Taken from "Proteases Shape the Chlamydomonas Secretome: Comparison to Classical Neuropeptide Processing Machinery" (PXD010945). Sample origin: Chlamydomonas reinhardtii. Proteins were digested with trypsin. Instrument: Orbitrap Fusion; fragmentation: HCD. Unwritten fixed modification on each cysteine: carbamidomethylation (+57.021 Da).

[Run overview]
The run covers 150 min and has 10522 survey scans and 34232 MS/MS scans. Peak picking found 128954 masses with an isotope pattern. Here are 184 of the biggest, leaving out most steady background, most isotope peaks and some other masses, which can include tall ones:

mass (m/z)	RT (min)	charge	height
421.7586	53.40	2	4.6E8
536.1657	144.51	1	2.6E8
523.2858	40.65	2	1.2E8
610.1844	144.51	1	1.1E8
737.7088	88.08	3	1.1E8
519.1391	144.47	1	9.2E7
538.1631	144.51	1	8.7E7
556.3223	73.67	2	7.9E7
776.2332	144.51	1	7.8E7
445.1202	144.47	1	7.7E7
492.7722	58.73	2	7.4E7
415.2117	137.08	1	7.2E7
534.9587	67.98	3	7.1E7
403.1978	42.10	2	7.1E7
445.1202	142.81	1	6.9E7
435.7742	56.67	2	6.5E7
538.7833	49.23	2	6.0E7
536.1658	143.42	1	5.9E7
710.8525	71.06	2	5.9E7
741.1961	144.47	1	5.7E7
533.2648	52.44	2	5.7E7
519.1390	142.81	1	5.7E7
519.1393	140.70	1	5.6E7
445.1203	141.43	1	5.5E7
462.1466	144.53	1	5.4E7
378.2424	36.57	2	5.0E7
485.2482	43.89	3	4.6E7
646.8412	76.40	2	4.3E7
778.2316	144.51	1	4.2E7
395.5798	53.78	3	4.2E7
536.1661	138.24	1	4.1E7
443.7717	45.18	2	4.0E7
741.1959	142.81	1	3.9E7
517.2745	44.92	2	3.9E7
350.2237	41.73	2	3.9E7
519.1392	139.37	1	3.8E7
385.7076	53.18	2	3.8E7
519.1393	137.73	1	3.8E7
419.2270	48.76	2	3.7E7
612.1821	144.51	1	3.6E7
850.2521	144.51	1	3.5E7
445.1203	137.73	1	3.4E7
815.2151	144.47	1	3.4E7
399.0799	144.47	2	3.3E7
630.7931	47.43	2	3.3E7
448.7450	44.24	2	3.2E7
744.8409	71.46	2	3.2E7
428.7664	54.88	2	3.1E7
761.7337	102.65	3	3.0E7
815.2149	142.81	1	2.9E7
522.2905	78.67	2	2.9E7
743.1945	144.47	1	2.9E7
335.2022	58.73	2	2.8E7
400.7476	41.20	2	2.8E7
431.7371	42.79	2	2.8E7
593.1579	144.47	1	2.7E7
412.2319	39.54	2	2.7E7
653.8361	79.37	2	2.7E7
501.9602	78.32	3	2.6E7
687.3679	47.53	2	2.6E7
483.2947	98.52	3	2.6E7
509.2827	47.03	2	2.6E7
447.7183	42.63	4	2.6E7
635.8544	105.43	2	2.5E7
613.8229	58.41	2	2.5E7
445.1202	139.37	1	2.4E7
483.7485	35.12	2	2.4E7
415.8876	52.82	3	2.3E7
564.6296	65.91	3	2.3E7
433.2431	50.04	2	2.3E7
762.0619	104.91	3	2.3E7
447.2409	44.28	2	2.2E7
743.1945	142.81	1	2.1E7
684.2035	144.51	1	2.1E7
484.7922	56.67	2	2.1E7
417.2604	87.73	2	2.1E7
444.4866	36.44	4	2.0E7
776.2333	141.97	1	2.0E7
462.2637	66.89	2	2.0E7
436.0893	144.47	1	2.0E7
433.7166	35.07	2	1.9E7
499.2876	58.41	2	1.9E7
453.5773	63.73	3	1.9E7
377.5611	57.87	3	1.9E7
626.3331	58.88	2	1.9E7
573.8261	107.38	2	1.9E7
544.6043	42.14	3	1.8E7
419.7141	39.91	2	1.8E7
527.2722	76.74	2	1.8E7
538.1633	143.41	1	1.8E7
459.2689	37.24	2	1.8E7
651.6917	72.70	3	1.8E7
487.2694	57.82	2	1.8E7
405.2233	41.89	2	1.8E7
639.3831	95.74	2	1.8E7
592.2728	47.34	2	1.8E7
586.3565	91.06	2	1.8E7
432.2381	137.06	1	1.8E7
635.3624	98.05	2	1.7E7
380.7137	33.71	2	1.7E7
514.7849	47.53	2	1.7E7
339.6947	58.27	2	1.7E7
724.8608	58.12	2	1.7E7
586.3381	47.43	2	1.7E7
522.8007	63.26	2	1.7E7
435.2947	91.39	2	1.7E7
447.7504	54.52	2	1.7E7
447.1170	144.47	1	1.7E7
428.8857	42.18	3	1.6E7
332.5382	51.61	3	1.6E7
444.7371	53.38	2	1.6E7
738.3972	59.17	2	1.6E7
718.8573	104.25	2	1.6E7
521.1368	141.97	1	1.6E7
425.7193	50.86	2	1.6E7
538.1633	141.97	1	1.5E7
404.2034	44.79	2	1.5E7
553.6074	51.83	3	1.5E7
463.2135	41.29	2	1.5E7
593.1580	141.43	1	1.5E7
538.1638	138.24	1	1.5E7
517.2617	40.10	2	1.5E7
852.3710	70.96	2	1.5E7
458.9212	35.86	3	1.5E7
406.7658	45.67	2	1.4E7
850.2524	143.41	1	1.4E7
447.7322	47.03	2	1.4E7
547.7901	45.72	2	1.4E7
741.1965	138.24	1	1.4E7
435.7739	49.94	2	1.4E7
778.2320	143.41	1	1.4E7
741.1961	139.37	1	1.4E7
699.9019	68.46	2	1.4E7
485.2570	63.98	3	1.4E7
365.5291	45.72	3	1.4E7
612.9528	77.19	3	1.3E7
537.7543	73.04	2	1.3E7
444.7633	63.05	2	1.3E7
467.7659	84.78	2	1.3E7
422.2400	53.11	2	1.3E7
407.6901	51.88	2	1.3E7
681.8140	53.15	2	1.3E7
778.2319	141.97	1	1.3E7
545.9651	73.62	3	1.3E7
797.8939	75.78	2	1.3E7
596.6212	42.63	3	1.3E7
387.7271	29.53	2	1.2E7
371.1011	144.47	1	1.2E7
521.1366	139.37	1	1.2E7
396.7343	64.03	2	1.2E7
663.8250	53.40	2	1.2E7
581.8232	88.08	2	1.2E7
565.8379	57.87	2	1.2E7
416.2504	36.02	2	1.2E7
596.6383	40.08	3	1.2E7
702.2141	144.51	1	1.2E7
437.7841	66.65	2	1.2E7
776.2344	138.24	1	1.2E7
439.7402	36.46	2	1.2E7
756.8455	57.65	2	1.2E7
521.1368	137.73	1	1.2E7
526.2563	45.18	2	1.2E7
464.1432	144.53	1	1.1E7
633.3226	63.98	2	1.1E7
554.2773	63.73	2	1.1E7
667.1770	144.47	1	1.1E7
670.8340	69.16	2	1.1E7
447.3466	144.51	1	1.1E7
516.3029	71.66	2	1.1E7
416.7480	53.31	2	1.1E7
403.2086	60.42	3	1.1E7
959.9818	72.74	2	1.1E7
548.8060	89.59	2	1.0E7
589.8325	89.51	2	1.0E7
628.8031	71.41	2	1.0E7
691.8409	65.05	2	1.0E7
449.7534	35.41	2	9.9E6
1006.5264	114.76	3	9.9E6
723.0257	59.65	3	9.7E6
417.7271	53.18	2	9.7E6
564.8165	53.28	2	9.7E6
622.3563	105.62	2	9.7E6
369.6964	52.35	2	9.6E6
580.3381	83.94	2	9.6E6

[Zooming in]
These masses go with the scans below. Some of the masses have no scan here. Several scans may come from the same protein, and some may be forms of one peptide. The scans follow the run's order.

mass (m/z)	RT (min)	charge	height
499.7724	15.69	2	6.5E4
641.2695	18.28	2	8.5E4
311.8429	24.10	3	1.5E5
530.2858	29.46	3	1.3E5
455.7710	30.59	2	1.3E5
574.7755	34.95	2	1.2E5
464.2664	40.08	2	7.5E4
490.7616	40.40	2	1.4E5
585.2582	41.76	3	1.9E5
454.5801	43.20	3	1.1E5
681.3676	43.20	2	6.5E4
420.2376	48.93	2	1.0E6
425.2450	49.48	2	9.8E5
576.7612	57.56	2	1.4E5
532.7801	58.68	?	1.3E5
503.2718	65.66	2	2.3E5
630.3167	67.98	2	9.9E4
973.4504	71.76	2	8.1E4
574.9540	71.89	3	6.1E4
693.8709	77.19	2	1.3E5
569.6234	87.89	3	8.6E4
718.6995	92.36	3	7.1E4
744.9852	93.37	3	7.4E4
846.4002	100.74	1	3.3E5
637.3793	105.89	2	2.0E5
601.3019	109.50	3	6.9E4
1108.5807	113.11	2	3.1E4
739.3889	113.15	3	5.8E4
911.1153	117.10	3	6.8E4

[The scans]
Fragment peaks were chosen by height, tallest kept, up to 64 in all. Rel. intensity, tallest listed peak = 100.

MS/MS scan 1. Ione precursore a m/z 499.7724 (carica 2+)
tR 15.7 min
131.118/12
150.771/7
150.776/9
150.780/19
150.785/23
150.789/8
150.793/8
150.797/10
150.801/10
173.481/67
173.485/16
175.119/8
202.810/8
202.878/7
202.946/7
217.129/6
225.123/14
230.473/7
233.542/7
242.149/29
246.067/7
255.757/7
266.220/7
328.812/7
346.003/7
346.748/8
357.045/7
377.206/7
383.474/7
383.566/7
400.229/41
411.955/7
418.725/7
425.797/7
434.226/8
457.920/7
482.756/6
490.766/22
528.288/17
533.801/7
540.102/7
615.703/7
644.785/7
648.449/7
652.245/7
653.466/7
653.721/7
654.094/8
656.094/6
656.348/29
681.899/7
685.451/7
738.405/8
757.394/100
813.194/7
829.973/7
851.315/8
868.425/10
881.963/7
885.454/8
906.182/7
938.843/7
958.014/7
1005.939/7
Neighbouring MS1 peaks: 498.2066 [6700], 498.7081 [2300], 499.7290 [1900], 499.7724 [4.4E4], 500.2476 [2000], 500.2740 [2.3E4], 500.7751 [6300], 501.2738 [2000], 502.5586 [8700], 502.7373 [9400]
Putative peptide: LQTQQPQR
Conf.: 0.99
From: MYND-type domain-containing protein (CHLRE_16g694202v5, A0A2K3CSB4)
Annotated peaks:
y6 757.394
y3 400.229
y5 656.348
b2 242.149
precursor-H2O++ 490.766
y4 528.288
b2-NH3 225.123
y7-NH3 868.425
y7-H2O++ 434.226
y1 175.119
y7 885.454

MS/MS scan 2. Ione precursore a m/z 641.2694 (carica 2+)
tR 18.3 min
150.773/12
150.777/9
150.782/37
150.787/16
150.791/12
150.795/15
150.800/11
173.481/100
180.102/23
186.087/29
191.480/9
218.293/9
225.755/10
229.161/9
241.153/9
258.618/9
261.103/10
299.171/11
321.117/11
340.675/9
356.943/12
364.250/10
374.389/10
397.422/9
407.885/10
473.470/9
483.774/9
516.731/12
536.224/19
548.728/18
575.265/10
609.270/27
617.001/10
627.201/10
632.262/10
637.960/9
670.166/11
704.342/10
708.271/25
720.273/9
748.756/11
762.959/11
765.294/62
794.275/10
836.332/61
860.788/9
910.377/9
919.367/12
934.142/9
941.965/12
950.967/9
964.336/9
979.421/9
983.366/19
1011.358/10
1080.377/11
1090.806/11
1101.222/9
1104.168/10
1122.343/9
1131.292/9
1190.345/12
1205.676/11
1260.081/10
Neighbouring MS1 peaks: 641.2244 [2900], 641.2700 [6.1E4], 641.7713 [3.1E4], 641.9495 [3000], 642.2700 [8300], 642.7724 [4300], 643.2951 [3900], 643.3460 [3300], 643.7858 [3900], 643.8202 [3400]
Putative peptide: ANLM[+15.9949]AGGDNCSR
Conf.: 0.99
From: DUF7605 domain-containing protein (CHLRE_06g278087v5, A0A2K3DNT0)
Annotated peaks:
y7 765.294
y8 836.332
b2 186.087
precursor-CH4SO++ 609.270
y6 708.271
y4 536.224
y9 983.366
y10++ 548.728
y10-CH4SO++ 516.731
y9-CH4SO 919.367
b3 299.171
precursor-H2O++ 632.262

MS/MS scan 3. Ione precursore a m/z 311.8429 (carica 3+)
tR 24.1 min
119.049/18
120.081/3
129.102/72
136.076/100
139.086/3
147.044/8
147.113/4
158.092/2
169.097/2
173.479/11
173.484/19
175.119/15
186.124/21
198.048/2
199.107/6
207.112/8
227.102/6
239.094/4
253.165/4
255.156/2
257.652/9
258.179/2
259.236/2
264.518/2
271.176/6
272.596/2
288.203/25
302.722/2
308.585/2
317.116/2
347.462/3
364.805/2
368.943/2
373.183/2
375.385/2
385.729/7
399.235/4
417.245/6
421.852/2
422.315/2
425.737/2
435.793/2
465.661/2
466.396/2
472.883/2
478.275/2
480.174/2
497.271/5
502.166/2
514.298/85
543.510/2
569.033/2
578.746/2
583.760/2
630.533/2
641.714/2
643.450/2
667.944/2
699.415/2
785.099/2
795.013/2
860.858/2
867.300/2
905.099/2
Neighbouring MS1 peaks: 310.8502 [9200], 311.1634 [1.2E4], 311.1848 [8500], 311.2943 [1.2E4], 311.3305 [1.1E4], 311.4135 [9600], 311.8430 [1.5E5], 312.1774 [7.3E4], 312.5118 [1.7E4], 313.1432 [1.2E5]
Putative peptide: YAGKPELR
Conf.: 0.99
From: DUF7605 domain-containing protein (CHLRE_06g278087v5, A0A2K3DNT0)
Annotated peaks:
imm. Y 136.076
y4 514.298
y2 288.203
int. GK 186.124
y1 175.119
y4++ 257.652
a2 207.112
y7++ 385.729
y2-NH3 271.176
int. PE-CO 199.107
int. PE 227.102
y3 417.245
y4-NH3 497.271
y3-H2O 399.235
y1-NH3 158.092
y6 699.415

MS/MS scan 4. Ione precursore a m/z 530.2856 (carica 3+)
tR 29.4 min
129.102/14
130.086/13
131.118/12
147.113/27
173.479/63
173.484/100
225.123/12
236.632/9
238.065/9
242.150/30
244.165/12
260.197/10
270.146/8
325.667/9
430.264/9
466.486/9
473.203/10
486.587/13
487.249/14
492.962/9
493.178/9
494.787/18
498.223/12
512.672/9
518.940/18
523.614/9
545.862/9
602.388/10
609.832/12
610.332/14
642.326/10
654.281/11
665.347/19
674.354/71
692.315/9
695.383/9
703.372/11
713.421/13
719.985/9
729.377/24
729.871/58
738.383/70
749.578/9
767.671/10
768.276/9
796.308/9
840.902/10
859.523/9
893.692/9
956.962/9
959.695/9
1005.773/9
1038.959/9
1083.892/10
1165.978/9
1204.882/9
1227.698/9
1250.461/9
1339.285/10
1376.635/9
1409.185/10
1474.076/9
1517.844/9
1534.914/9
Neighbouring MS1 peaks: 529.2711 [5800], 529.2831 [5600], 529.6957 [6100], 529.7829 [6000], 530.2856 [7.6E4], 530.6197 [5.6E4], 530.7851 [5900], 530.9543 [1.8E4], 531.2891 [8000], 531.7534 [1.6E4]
Putative peptide: IQETEEKEKDVIK
Conf.: 0.99
From: serine--tRNA ligase (CHLRE_03g189400v5, A8IRT6)
Annotated peaks:
y11++ 674.354
y12++ 738.383
y12-NH3++ 729.871
b2 242.150
y1 147.113
y12-H2O++ 729.377
y11-H2O++ 665.347
y8++ 494.787
y10++ iso1 610.332
y1-H2O 129.102
y1-NH3 130.086
y6-H2O 713.421
b2-NH3 225.123
y10++ 609.832
y5 602.388
y2 260.197
y7 859.523
y7++ 430.264

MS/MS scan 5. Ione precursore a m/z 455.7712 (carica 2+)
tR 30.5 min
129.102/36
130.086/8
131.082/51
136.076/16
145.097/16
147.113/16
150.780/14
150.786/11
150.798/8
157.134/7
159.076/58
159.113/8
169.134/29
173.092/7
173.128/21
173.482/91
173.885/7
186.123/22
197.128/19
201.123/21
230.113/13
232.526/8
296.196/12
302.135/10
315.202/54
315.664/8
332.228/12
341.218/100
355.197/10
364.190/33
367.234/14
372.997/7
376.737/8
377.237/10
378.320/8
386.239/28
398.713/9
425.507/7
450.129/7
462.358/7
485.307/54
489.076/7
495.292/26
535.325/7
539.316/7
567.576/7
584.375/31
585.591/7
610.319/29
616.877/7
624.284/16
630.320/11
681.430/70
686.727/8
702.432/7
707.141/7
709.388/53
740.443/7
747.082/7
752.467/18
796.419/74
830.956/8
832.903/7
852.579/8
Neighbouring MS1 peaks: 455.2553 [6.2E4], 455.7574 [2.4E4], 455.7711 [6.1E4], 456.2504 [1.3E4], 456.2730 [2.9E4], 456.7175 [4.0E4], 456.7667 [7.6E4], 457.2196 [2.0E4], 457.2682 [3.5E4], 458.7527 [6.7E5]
Putative peptide: SAAPVVAPAK
Conf.: 0.99
From: DUF7605 domain-containing protein (CHLRE_06g278087v5, A0A2K3DNT0)
Annotated peaks:
y7++ 341.218
y7 681.430
b2 159.076
y5 485.307
y3 315.202
a2 131.082
y1-H2O 129.102
y6 584.375
int. PV-CO 169.134
y4 386.239
y2-NH3 201.123
int. PV 197.128
y8 752.467
y1 147.113
int. APVV 367.234
b3 230.113
int. PVV 296.196
y8++ 376.737
y1-NH3 130.086
int. PVVAPA 535.325

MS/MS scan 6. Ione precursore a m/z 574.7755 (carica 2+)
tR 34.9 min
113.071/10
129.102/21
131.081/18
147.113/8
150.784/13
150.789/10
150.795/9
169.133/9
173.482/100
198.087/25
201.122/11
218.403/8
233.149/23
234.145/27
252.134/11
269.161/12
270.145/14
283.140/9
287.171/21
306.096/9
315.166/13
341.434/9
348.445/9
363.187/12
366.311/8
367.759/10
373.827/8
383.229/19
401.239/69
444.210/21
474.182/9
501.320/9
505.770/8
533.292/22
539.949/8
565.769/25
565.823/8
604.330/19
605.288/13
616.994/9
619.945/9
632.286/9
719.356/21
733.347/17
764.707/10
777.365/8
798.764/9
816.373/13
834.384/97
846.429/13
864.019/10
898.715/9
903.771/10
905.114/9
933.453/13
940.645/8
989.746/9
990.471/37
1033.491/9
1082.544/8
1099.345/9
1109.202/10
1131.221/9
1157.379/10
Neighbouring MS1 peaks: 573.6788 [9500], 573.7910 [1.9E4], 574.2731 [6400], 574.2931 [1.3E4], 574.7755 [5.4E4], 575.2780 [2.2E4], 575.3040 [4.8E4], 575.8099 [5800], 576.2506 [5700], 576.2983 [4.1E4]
Putative peptide: GTGVDDAGLESK
Conf.: 0.99
From: Nicotinate-nucleotide--dimethylbenzimidazole phosphoribosyltransferase (CHLRE_12g555500v5, A0A2K3D5V2)
Annotated peaks:
y8 834.384
y10 990.471
y2 234.145
b3-H2O 198.087
precursor-H2O++ 565.769
y5 533.292
y1-H2O 129.102
y7 719.356
a4 287.171
y6 604.330
a2 131.081
y8-H2O 816.373
y9 933.453
b4 315.166
y3 363.187
y1 147.113

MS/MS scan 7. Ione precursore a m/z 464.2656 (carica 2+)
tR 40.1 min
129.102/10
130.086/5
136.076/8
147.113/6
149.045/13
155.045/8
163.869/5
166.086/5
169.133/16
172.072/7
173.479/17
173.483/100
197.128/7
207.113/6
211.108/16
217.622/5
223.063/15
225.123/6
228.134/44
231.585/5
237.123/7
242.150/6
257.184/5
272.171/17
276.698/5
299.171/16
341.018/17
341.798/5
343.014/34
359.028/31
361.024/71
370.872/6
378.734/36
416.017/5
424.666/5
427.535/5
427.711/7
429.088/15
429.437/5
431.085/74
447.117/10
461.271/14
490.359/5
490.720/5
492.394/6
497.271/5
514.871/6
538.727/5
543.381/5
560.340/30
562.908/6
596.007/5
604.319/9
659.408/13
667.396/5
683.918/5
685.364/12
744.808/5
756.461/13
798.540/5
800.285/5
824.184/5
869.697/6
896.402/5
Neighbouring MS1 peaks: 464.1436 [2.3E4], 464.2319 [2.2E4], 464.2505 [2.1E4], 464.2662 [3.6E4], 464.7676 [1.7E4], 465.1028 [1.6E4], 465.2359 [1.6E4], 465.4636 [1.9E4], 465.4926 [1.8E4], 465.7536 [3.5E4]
Putative peptide: GNPVVSNIK
Conf.: 0.99
From: Leucine-rich repeat-containing protein ODA7 (ODA7, Q09JZ4)
Annotated peaks:
y7++ 378.734
y5 560.340
y4 461.271
y6 659.408
y7 756.461
y1-H2O 129.102
b2-NH3 155.045
b2 172.072
y1 147.113
y1-NH3 130.086

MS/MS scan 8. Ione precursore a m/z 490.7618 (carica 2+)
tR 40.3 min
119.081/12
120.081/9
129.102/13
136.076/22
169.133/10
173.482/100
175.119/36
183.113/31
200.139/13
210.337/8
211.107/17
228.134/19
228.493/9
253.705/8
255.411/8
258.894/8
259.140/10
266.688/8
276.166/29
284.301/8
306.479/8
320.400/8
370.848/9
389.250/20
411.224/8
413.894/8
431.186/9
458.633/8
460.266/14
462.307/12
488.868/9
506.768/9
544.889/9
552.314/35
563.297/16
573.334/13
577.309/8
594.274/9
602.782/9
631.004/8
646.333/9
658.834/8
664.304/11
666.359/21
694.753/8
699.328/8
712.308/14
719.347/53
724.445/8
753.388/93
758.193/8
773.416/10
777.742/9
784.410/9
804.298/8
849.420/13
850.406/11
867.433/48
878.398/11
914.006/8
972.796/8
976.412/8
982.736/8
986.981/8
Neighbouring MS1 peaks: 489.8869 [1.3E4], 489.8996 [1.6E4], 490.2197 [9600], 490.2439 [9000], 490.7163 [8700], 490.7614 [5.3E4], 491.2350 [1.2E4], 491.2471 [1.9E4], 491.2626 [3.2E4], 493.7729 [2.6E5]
Putative peptide: LNSNYITR
Conf.: 0.99
From: Uncharacterized protein (CHLRE_06g302700v5, A0A2K3DR45)
Annotated peaks:
y6 753.388
y7 867.433
y1 175.119
y4 552.314
y2 276.166
imm. Y 136.076
y5 666.359
y3 389.250
b2 228.134
b2-NH3 211.107
y7-H2O 849.420
a2 200.139
y7-NH3 850.406
y2-NH3 259.140

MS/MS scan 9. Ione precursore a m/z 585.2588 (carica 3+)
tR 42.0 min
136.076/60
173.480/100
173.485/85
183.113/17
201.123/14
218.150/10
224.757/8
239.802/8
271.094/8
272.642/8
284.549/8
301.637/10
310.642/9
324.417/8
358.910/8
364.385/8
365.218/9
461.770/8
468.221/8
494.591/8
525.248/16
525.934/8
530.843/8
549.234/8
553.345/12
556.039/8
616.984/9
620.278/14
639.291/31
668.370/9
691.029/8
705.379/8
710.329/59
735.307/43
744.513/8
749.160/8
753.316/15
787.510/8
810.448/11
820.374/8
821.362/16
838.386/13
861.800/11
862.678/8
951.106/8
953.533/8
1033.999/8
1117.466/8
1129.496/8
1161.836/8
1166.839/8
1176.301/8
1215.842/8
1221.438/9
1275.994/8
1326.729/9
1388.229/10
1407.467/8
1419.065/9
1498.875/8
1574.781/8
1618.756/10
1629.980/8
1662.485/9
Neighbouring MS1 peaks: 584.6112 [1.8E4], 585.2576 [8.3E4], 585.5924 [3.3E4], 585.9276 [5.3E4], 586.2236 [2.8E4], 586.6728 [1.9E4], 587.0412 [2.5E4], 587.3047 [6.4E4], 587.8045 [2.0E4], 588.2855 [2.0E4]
Putative peptide: EVGHNTDYQANCFAK
Conf.: 0.99
From: DUF7605 domain-containing protein (CHLRE_06g278087v5, A0A2K3DNT0)
Annotated peaks:
imm. Y 136.076
y6 710.329
b7-H2O 735.307
y5 639.291
y3++ 183.113
y7-NH3 821.362
y4 525.248
b7 753.316
b6-H2O 620.278
a2 201.123
y7 838.386
y2 218.150
b6-H2O++ 310.642
y3 365.218
b10-H2O++ 549.234

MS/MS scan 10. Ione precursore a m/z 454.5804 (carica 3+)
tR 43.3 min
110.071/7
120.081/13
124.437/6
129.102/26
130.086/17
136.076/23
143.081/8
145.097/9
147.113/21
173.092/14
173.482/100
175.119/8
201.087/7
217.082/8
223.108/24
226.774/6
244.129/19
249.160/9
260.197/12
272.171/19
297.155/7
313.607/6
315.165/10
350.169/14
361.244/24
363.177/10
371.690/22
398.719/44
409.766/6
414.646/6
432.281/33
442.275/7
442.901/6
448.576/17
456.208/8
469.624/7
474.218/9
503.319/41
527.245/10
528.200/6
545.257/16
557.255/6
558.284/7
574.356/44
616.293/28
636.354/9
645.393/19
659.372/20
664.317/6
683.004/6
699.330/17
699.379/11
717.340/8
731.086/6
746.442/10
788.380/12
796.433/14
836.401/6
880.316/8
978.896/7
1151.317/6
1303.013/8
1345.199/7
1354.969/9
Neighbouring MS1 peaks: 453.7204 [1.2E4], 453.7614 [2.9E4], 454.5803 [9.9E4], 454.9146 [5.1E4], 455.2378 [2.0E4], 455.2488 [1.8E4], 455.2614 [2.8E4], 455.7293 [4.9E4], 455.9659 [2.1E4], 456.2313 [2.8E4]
Putative peptide: KDETAATAAAATLK
Conf.: 0.99
From: Uncharacterized protein (CHLRE_06g290350v5, A0A2K3DQ98)
Annotated peaks:
y6 574.356
y5 503.319
y4 432.281
b6 616.293
y1-H2O 129.102
y3 361.244
y1 147.113
y7 645.393
b2 244.129
b7-H2O 699.330
precursor-H2O+++ 448.576
y1-NH3 130.086
b5 545.257
int. TA 173.092
b7-H2O++ 350.169
b8 788.380
y2 260.197
y8 746.442
int. AATA 315.165
b5-H2O 527.245
b4 474.218
int. TA-CO 145.097
int. AA 143.081
b4-H2O 456.208
b7 717.340

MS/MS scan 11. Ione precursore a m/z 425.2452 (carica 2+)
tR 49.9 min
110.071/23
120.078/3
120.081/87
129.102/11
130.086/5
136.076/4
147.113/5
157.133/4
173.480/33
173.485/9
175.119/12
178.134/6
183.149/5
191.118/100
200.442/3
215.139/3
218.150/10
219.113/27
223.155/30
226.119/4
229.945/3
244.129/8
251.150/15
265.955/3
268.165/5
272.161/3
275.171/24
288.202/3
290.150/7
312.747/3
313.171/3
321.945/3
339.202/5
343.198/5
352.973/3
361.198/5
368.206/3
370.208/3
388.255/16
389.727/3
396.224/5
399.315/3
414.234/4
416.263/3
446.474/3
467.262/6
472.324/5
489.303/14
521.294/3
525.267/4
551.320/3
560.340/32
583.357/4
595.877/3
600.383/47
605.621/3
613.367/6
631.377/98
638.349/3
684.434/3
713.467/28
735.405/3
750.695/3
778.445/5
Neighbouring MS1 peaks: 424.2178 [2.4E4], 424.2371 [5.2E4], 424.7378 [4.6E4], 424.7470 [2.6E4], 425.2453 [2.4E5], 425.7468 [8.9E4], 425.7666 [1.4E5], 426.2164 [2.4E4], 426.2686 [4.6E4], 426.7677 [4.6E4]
Putative peptide: AFAATLGAK
Conf.: 0.90
Annotated peaks:
a2 191.118
y7 631.377
imm. F 120.081
y6 560.340
b2 219.113
y3 275.171
y4 388.255
y5 489.303
y1-H2O 129.102
y2 218.150
int. AAT 244.129
b3 290.150
y7-H2O 613.367
y8 778.445
int. ATLG 343.198
y1 147.113
y1-NH3 130.086
int. AAT-H2O 226.119
int. TL 215.139
y6-NH3++ 272.161
y8++ 389.727

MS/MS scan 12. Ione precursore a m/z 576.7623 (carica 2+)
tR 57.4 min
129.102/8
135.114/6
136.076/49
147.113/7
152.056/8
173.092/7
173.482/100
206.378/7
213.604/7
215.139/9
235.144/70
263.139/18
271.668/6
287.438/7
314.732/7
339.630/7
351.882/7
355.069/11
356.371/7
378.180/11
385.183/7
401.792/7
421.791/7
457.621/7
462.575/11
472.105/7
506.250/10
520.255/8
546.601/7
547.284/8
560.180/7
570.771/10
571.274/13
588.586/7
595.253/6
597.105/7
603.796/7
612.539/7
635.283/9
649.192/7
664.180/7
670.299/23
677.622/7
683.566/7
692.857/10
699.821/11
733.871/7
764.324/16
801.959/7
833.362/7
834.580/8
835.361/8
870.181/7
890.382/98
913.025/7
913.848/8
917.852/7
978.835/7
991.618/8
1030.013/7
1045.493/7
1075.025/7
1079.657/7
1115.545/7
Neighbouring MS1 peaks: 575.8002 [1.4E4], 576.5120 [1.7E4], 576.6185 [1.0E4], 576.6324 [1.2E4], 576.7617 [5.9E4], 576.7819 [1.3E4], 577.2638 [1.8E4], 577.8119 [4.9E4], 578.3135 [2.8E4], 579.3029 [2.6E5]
Putative peptide: YVGYSTCFR
Conf.: 0.90
From: serine--tRNA ligase (CHLRE_03g189400v5, A8IRT6)
Annotated peaks:
y7 890.382
a2 235.144
imm. Y 136.076
y5 670.299
b2 263.139
y6 833.362

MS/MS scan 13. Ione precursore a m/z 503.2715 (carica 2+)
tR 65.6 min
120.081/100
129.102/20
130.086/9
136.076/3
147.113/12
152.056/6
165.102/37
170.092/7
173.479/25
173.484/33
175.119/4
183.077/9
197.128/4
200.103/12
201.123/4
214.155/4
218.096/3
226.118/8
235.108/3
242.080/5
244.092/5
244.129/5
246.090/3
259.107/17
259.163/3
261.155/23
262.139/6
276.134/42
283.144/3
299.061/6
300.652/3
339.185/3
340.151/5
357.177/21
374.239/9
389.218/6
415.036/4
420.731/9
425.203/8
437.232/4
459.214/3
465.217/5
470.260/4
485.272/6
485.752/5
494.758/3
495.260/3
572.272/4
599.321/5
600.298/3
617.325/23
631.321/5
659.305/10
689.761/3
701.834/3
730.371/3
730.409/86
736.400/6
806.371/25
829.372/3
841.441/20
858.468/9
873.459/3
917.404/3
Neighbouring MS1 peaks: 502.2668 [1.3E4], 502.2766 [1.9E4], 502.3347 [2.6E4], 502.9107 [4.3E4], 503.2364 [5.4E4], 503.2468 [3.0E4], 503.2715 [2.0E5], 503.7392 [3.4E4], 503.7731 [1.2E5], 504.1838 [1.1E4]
Putative peptide: FQLDQLNK
Conf.: 0.99
From: serine--tRNA ligase (CHLRE_03g189400v5, A8IRT6)
Annotated peaks:
imm. F 120.081
y6 730.409
b2 276.134
y2 261.155
y5 617.325
int. QLD 357.177
y7-NH3 841.441
y1-H2O 129.102
b2-NH3 259.107
y1 147.113
y7-H2O++ 420.731
y1-NH3 130.086
y7 858.468
y3 374.239
y4-NH3 485.272
b3 389.218
int. DQ 244.092
y2-NH3 244.129
int. LDQL 470.260
precursor-NH3++ iso1 495.260
y5-NH3 600.298
precursor-NH3++ 494.758
y5-NH3++ 300.652
Likely co-fragmented peptide: AQFSFYDK (2+), giving b2 200.103, y2 262.139, y3 425.203, y4 572.272, y5 659.305, y6 806.371

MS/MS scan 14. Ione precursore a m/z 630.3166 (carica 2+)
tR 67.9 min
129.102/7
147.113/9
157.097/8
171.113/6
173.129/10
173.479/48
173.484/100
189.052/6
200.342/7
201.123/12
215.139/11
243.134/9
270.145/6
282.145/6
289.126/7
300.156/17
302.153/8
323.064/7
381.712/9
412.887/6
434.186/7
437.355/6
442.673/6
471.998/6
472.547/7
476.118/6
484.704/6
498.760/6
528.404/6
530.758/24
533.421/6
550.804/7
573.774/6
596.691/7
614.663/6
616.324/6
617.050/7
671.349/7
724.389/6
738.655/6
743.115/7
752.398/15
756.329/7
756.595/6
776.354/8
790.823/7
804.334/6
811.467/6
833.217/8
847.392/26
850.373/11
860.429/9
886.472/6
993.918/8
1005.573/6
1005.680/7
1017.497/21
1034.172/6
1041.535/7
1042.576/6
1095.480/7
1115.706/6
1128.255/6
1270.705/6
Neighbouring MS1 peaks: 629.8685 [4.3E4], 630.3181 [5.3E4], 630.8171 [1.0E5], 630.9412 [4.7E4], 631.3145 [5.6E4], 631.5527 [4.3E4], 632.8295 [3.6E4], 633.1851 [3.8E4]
Putative peptide: LEGLACCPALR
Conf.: 0.99
From: Leucine-rich repeat-containing protein ODA7 (ODA7, Q09JZ4)
Annotated peaks:
y7 847.392
y9 1017.497
b3 300.156
a2 215.139
b2 243.134
y6 776.354
y5 616.324
b7 804.334
y10++ 573.774
b3-H2O 282.145

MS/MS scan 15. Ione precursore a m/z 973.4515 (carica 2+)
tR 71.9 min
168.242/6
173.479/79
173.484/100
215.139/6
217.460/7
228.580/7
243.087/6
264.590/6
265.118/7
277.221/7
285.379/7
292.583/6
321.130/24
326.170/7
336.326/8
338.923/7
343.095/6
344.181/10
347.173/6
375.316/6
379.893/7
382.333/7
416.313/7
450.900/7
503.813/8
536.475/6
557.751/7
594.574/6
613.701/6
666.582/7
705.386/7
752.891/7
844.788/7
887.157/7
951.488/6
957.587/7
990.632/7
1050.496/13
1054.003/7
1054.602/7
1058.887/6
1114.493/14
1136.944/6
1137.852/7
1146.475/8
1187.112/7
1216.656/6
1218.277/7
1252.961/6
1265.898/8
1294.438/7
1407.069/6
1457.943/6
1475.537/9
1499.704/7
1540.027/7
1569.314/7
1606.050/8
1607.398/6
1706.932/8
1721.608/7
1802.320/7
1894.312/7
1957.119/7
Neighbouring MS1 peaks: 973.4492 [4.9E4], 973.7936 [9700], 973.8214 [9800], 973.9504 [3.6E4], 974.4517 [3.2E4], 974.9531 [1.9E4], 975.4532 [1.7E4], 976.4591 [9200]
Putative peptide: ELTYEPVPYM[+15.9949]QEM[+15.9949]VGK
Conf.: 0.60
From: DUF7605 domain-containing protein (CHLRE_06g278087v5, A0A2K3DNT0), if the peptide is right
Annotated peaks:
y9 1114.493
y9-CH4SO 1050.496
b3 344.181
y9++ 557.751
b3-H2O 326.170
a2 215.139

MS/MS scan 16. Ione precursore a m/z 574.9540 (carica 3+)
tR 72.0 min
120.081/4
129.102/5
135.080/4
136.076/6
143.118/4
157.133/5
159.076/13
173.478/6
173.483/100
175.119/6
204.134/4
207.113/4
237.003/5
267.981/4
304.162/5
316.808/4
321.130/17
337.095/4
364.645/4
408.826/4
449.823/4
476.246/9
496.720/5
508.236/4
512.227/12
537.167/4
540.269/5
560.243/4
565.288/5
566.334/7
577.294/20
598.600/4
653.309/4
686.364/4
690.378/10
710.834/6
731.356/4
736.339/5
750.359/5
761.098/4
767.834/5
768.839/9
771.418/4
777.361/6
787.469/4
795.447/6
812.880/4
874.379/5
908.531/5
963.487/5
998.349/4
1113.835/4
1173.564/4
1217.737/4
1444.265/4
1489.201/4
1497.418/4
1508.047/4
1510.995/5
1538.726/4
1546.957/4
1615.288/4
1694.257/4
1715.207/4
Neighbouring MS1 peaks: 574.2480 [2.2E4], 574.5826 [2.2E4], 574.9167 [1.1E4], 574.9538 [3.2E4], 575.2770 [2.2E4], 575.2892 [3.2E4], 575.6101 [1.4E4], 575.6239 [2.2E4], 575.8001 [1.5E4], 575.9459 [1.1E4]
Putative peptide: SFVHM[+15.9949]LNSTLTATER
Conf.: 0.90
From: serine--tRNA ligase (CHLRE_03g189400v5, A8IRT6)
Annotated peaks:
y5 577.294
y6 690.378
y4 476.246
y1 175.119
y2 304.162
imm. F 120.081
a2 207.113
b9-H2O++ 508.236
b6 731.356

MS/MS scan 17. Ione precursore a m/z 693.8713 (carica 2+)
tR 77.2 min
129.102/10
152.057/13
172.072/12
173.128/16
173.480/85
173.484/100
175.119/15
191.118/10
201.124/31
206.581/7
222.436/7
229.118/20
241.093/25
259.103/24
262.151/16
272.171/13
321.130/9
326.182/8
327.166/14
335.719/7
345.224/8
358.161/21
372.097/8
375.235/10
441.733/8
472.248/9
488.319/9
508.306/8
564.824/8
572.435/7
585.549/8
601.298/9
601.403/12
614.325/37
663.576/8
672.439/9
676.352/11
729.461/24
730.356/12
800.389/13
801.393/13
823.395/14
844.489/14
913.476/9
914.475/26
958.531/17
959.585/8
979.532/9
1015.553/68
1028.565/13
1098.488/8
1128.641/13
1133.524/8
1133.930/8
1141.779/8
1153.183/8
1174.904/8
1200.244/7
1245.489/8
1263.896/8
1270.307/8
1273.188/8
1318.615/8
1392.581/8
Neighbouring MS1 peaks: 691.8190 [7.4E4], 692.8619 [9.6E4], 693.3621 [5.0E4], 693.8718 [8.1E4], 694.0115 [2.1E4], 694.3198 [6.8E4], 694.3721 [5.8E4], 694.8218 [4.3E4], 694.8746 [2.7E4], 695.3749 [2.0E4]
Putative peptide: GNSLGNDGAILLSR
Conf.: 0.99
From: Uncharacterized protein (CHLRE_06g302700v5, A0A2K3DR45)
Annotated peaks:
y10 1015.553
b3-H2O 241.093
b3 259.103
y7 729.461
y9 958.531
y2 262.151
y1 175.119
y8 844.489
y11 1128.641
b2 172.072
y5 601.403
y3 375.235
y4 488.319
y6 672.439
y11++ 564.824

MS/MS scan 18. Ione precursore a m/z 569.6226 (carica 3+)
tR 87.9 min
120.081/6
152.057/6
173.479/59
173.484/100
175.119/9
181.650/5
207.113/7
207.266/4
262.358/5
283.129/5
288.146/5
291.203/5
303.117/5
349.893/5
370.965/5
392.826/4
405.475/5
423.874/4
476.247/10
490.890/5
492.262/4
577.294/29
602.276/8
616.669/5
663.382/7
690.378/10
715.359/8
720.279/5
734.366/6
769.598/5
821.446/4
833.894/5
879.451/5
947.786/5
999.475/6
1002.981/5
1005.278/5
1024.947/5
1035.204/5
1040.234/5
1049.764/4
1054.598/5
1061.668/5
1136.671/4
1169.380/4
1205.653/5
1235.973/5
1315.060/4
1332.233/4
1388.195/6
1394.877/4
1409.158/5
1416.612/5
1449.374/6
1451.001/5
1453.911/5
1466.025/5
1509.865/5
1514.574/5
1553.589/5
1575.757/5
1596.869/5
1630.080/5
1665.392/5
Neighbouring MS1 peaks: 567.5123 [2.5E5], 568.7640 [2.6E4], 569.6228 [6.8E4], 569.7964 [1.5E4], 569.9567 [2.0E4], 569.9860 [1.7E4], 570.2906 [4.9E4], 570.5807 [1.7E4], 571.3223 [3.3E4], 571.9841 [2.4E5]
Against scan 16, the neutral mass is about 15.99 Da lighter. Recurring here: scan 16's y1, y4, y5 and y6. Moved by the same mass: that scan's b6 to 715.359.
Putative peptide: SFVHMLNSTLTATER
Conf.: 0.90
From: serine--tRNA ligase (CHLRE_03g189400v5, A8IRT6)
Annotated peaks:
y5 577.294
y6 690.378
y4 476.247
y1 175.119
b5 602.276
b6 715.359
a2 207.113
b9-H2O 999.475
imm. F 120.081

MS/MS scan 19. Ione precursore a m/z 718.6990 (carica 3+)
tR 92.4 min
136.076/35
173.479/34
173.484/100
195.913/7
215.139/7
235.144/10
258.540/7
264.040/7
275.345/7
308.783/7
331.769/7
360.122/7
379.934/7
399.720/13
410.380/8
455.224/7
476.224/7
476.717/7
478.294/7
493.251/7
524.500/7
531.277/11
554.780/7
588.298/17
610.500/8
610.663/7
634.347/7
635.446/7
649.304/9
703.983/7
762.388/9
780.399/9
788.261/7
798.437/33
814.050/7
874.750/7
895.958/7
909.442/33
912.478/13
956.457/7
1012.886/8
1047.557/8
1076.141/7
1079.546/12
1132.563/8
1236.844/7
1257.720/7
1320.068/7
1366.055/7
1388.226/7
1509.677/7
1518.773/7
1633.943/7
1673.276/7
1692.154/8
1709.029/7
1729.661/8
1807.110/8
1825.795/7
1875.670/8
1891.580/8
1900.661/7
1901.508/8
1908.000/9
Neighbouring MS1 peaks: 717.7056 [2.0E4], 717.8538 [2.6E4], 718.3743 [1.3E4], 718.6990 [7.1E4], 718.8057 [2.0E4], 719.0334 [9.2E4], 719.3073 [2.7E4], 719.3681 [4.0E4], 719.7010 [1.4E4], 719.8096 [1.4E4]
Putative peptide: NHGALSSLELGYNPLGPEGTK
Conf.: 0.90
From: Uncharacterized protein (CHLRE_06g302700v5, A0A2K3DR45)
Annotated peaks:
imm. Y 136.076
y8 798.437
b9 909.442
y6 588.298
y8++ 399.720
y9 912.478
b11 1079.546
y5 531.277
b8 780.399
b7-H2O 649.304
b8-H2O 762.388
y11 1132.563
b5 493.251
b5-NH3 476.224
b9++ 455.224

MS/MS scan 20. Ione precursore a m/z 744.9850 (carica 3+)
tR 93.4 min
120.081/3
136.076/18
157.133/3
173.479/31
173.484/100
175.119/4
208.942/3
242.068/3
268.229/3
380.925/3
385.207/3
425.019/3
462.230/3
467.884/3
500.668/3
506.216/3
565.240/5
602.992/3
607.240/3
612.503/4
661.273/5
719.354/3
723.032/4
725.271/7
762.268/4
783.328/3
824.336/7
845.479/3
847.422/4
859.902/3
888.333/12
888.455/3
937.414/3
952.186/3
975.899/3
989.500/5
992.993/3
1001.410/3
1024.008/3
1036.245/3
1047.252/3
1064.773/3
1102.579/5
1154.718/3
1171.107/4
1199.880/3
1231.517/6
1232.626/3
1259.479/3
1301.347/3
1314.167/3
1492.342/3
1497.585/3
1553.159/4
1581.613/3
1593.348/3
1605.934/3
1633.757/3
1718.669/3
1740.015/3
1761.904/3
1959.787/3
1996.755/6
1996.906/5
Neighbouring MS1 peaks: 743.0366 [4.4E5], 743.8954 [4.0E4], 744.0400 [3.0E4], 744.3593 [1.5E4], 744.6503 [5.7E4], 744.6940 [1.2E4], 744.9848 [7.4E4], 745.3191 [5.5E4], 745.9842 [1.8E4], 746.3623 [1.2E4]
Putative peptide: unknown

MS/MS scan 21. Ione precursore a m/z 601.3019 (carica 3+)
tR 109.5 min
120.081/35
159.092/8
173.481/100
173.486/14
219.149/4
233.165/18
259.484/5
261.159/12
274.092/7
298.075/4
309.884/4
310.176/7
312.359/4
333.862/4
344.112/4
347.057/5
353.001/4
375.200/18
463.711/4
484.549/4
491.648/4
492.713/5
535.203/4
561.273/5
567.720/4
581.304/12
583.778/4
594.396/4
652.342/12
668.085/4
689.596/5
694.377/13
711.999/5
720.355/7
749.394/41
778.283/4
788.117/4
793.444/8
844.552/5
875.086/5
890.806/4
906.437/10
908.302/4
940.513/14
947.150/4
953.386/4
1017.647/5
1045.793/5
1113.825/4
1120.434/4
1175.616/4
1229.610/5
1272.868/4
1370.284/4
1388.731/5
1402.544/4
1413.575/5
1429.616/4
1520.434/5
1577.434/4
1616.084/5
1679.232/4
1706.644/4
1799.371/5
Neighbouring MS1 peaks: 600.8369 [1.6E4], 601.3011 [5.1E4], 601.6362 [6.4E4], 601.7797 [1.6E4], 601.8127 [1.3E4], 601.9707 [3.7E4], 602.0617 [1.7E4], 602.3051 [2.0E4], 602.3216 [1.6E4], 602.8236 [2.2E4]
Putative peptide: KYDLEAWFPASATFR
Conf.: 0.90
From: serine--tRNA ligase (CHLRE_03g189400v5, A8IRT6)
Annotated peaks:
y7 749.394
imm. F 120.081
y7++ 375.200
y5 581.304
y6 652.342
b7 906.437
imm. W 159.092
b6 720.355

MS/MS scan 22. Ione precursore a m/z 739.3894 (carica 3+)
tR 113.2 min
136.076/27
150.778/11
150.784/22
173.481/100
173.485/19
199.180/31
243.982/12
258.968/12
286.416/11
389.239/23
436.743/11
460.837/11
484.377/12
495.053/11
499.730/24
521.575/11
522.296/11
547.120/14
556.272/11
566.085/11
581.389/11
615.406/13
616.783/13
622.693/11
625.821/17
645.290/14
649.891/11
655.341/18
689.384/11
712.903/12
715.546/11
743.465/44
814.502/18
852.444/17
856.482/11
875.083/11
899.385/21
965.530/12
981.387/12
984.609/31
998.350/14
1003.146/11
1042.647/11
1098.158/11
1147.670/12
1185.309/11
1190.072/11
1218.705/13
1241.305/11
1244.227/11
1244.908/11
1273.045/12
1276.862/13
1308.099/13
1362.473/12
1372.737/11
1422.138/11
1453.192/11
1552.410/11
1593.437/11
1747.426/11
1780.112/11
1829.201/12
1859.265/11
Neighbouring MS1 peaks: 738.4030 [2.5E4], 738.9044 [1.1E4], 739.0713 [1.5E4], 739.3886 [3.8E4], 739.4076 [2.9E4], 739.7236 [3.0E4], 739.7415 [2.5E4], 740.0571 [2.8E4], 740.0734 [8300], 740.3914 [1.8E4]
Putative peptide: VQQDNDQAVAYGLAGALLLEK
Conf.: 0.90
From: DUF7605 domain-containing protein (CHLRE_06g278087v5, A0A2K3DNT0)
Annotated peaks:
y7 743.465
y10 984.609
imm. Y 136.076
y3 389.239
b8 899.385
y8 814.502
y5 615.406
y12 1218.705
y11 1147.670
Likely co-fragmented peptide: AAVDAGAVPVAVATGIYTAEQLK (3+), giving b7 556.272, b8 655.341, y6 689.384, y7 852.444, y8 965.530

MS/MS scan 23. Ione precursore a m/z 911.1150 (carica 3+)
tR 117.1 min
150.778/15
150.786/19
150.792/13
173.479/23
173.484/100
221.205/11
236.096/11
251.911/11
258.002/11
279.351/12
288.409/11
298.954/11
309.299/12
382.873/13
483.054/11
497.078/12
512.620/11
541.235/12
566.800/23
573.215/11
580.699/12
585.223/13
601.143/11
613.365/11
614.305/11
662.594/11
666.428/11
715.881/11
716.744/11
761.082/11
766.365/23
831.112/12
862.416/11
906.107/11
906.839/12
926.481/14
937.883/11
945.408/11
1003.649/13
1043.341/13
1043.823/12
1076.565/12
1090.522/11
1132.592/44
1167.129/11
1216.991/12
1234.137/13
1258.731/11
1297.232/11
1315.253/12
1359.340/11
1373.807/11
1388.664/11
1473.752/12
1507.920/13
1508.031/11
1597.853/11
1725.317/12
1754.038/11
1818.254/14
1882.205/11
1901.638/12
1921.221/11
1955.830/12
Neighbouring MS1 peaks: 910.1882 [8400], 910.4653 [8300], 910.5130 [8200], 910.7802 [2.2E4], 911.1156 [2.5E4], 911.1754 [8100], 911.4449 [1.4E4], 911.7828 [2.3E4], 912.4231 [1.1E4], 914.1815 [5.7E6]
Putative peptide: no confident match

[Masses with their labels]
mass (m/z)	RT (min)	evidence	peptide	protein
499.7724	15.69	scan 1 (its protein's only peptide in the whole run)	LQTQQPQR	MYND-type domain-containing protein (A0A2K3CSB4) (rests on one peptide)
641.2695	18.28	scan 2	ANLM[+15.9949]AGGDNCSR	DUF7605 domain-containing protein (A0A2K3DNT0)
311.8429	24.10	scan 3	YAGKPELR	DUF7605 domain-containing protein (A0A2K3DNT0)
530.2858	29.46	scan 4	IQETEEKEKDVIK	serine--tRNA ligase (A8IRT6)
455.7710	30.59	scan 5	SAAPVVAPAK	DUF7605 domain-containing protein (A0A2K3DNT0)
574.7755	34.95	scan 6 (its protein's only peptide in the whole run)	GTGVDDAGLESK	Nicotinate-nucleotide--dimethylbenzimidazole phosphoribosyltransferase (A0A2K3D5V2) (rests on one peptide)
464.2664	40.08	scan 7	GNPVVSNIK	ODA7
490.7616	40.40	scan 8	LNSNYITR	Uncharacterized protein (A0A2K3DR45)
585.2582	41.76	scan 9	EVGHNTDYQANCFAK	DUF7605 domain-containing protein (A0A2K3DNT0)
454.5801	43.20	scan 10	KDETAATAAAATLK	Uncharacterized protein (A0A2K3DQ98)
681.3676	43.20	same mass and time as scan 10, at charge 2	KDETAATAAAATLK	Uncharacterized protein (A0A2K3DQ98)
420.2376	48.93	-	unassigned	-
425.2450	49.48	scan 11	AFAATLGAK	-
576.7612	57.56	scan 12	YVGYSTCFR	serine--tRNA ligase (A8IRT6)
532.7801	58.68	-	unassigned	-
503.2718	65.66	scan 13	FQLDQLNK	serine--tRNA ligase (A8IRT6)
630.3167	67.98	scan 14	LEGLACCPALR	ODA7
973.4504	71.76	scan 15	ELTYEPVPYM[+15.9949]QEM[+15.9949]VGK (uncertain)	DUF7605 domain-containing protein (A0A2K3DNT0), if the peptide is right
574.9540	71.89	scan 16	SFVHM[+15.9949]LNSTLTATER	serine--tRNA ligase (A8IRT6)
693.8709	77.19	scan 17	GNSLGNDGAILLSR	Uncharacterized protein (A0A2K3DR45)
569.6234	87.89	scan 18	SFVHMLNSTLTATER	serine--tRNA ligase (A8IRT6)
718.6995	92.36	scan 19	NHGALSSLELGYNPLGPEGTK	Uncharacterized protein (A0A2K3DR45)
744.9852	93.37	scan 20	unassigned	-
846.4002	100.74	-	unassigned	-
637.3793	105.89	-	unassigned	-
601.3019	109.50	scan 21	KYDLEAWFPASATFR	serine--tRNA ligase (A8IRT6)
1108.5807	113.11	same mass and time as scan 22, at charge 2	VQQDNDQAVAYGLAGALLLEK	DUF7605 domain-containing protein (A0A2K3DNT0)
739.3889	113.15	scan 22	VQQDNDQAVAYGLAGALLLEK	DUF7605 domain-containing protein (A0A2K3DNT0)
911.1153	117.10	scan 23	unassigned	-

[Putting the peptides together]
- Scans 2, 3, 5, 9 and 22: 5 peptides of DUF7605 domain-containing protein (CHLRE_06g278087v5, A0A2K3DNT0). These scans cover residues 27-36, 202-216, 224-231, 240-260 and 1387-1398 of its 1438 residues. Scan 15 may belong here too.
- Scans 4, 12, 13, 16, 18 and 21: 5 peptides of serine--tRNA ligase (CHLRE_03g189400v5, A8IRT6). These scans cover residues 47-54, 87-99, 264-272, 346-360 and 393-407 of its 472 residues.
- Scans 7 and 14: 2 peptides of Leucine-rich repeat-containing protein ODA7 (ODA7, Q09JZ4). These scans cover residues 105-115 and 171-179 of its 432 residues.
- Scans 8, 17 and 19: 3 peptides of Uncharacterized protein (CHLRE_06g302700v5, A0A2K3DR45). These scans cover residues 397-417, 466-479 and 524-531 of its 557 residues.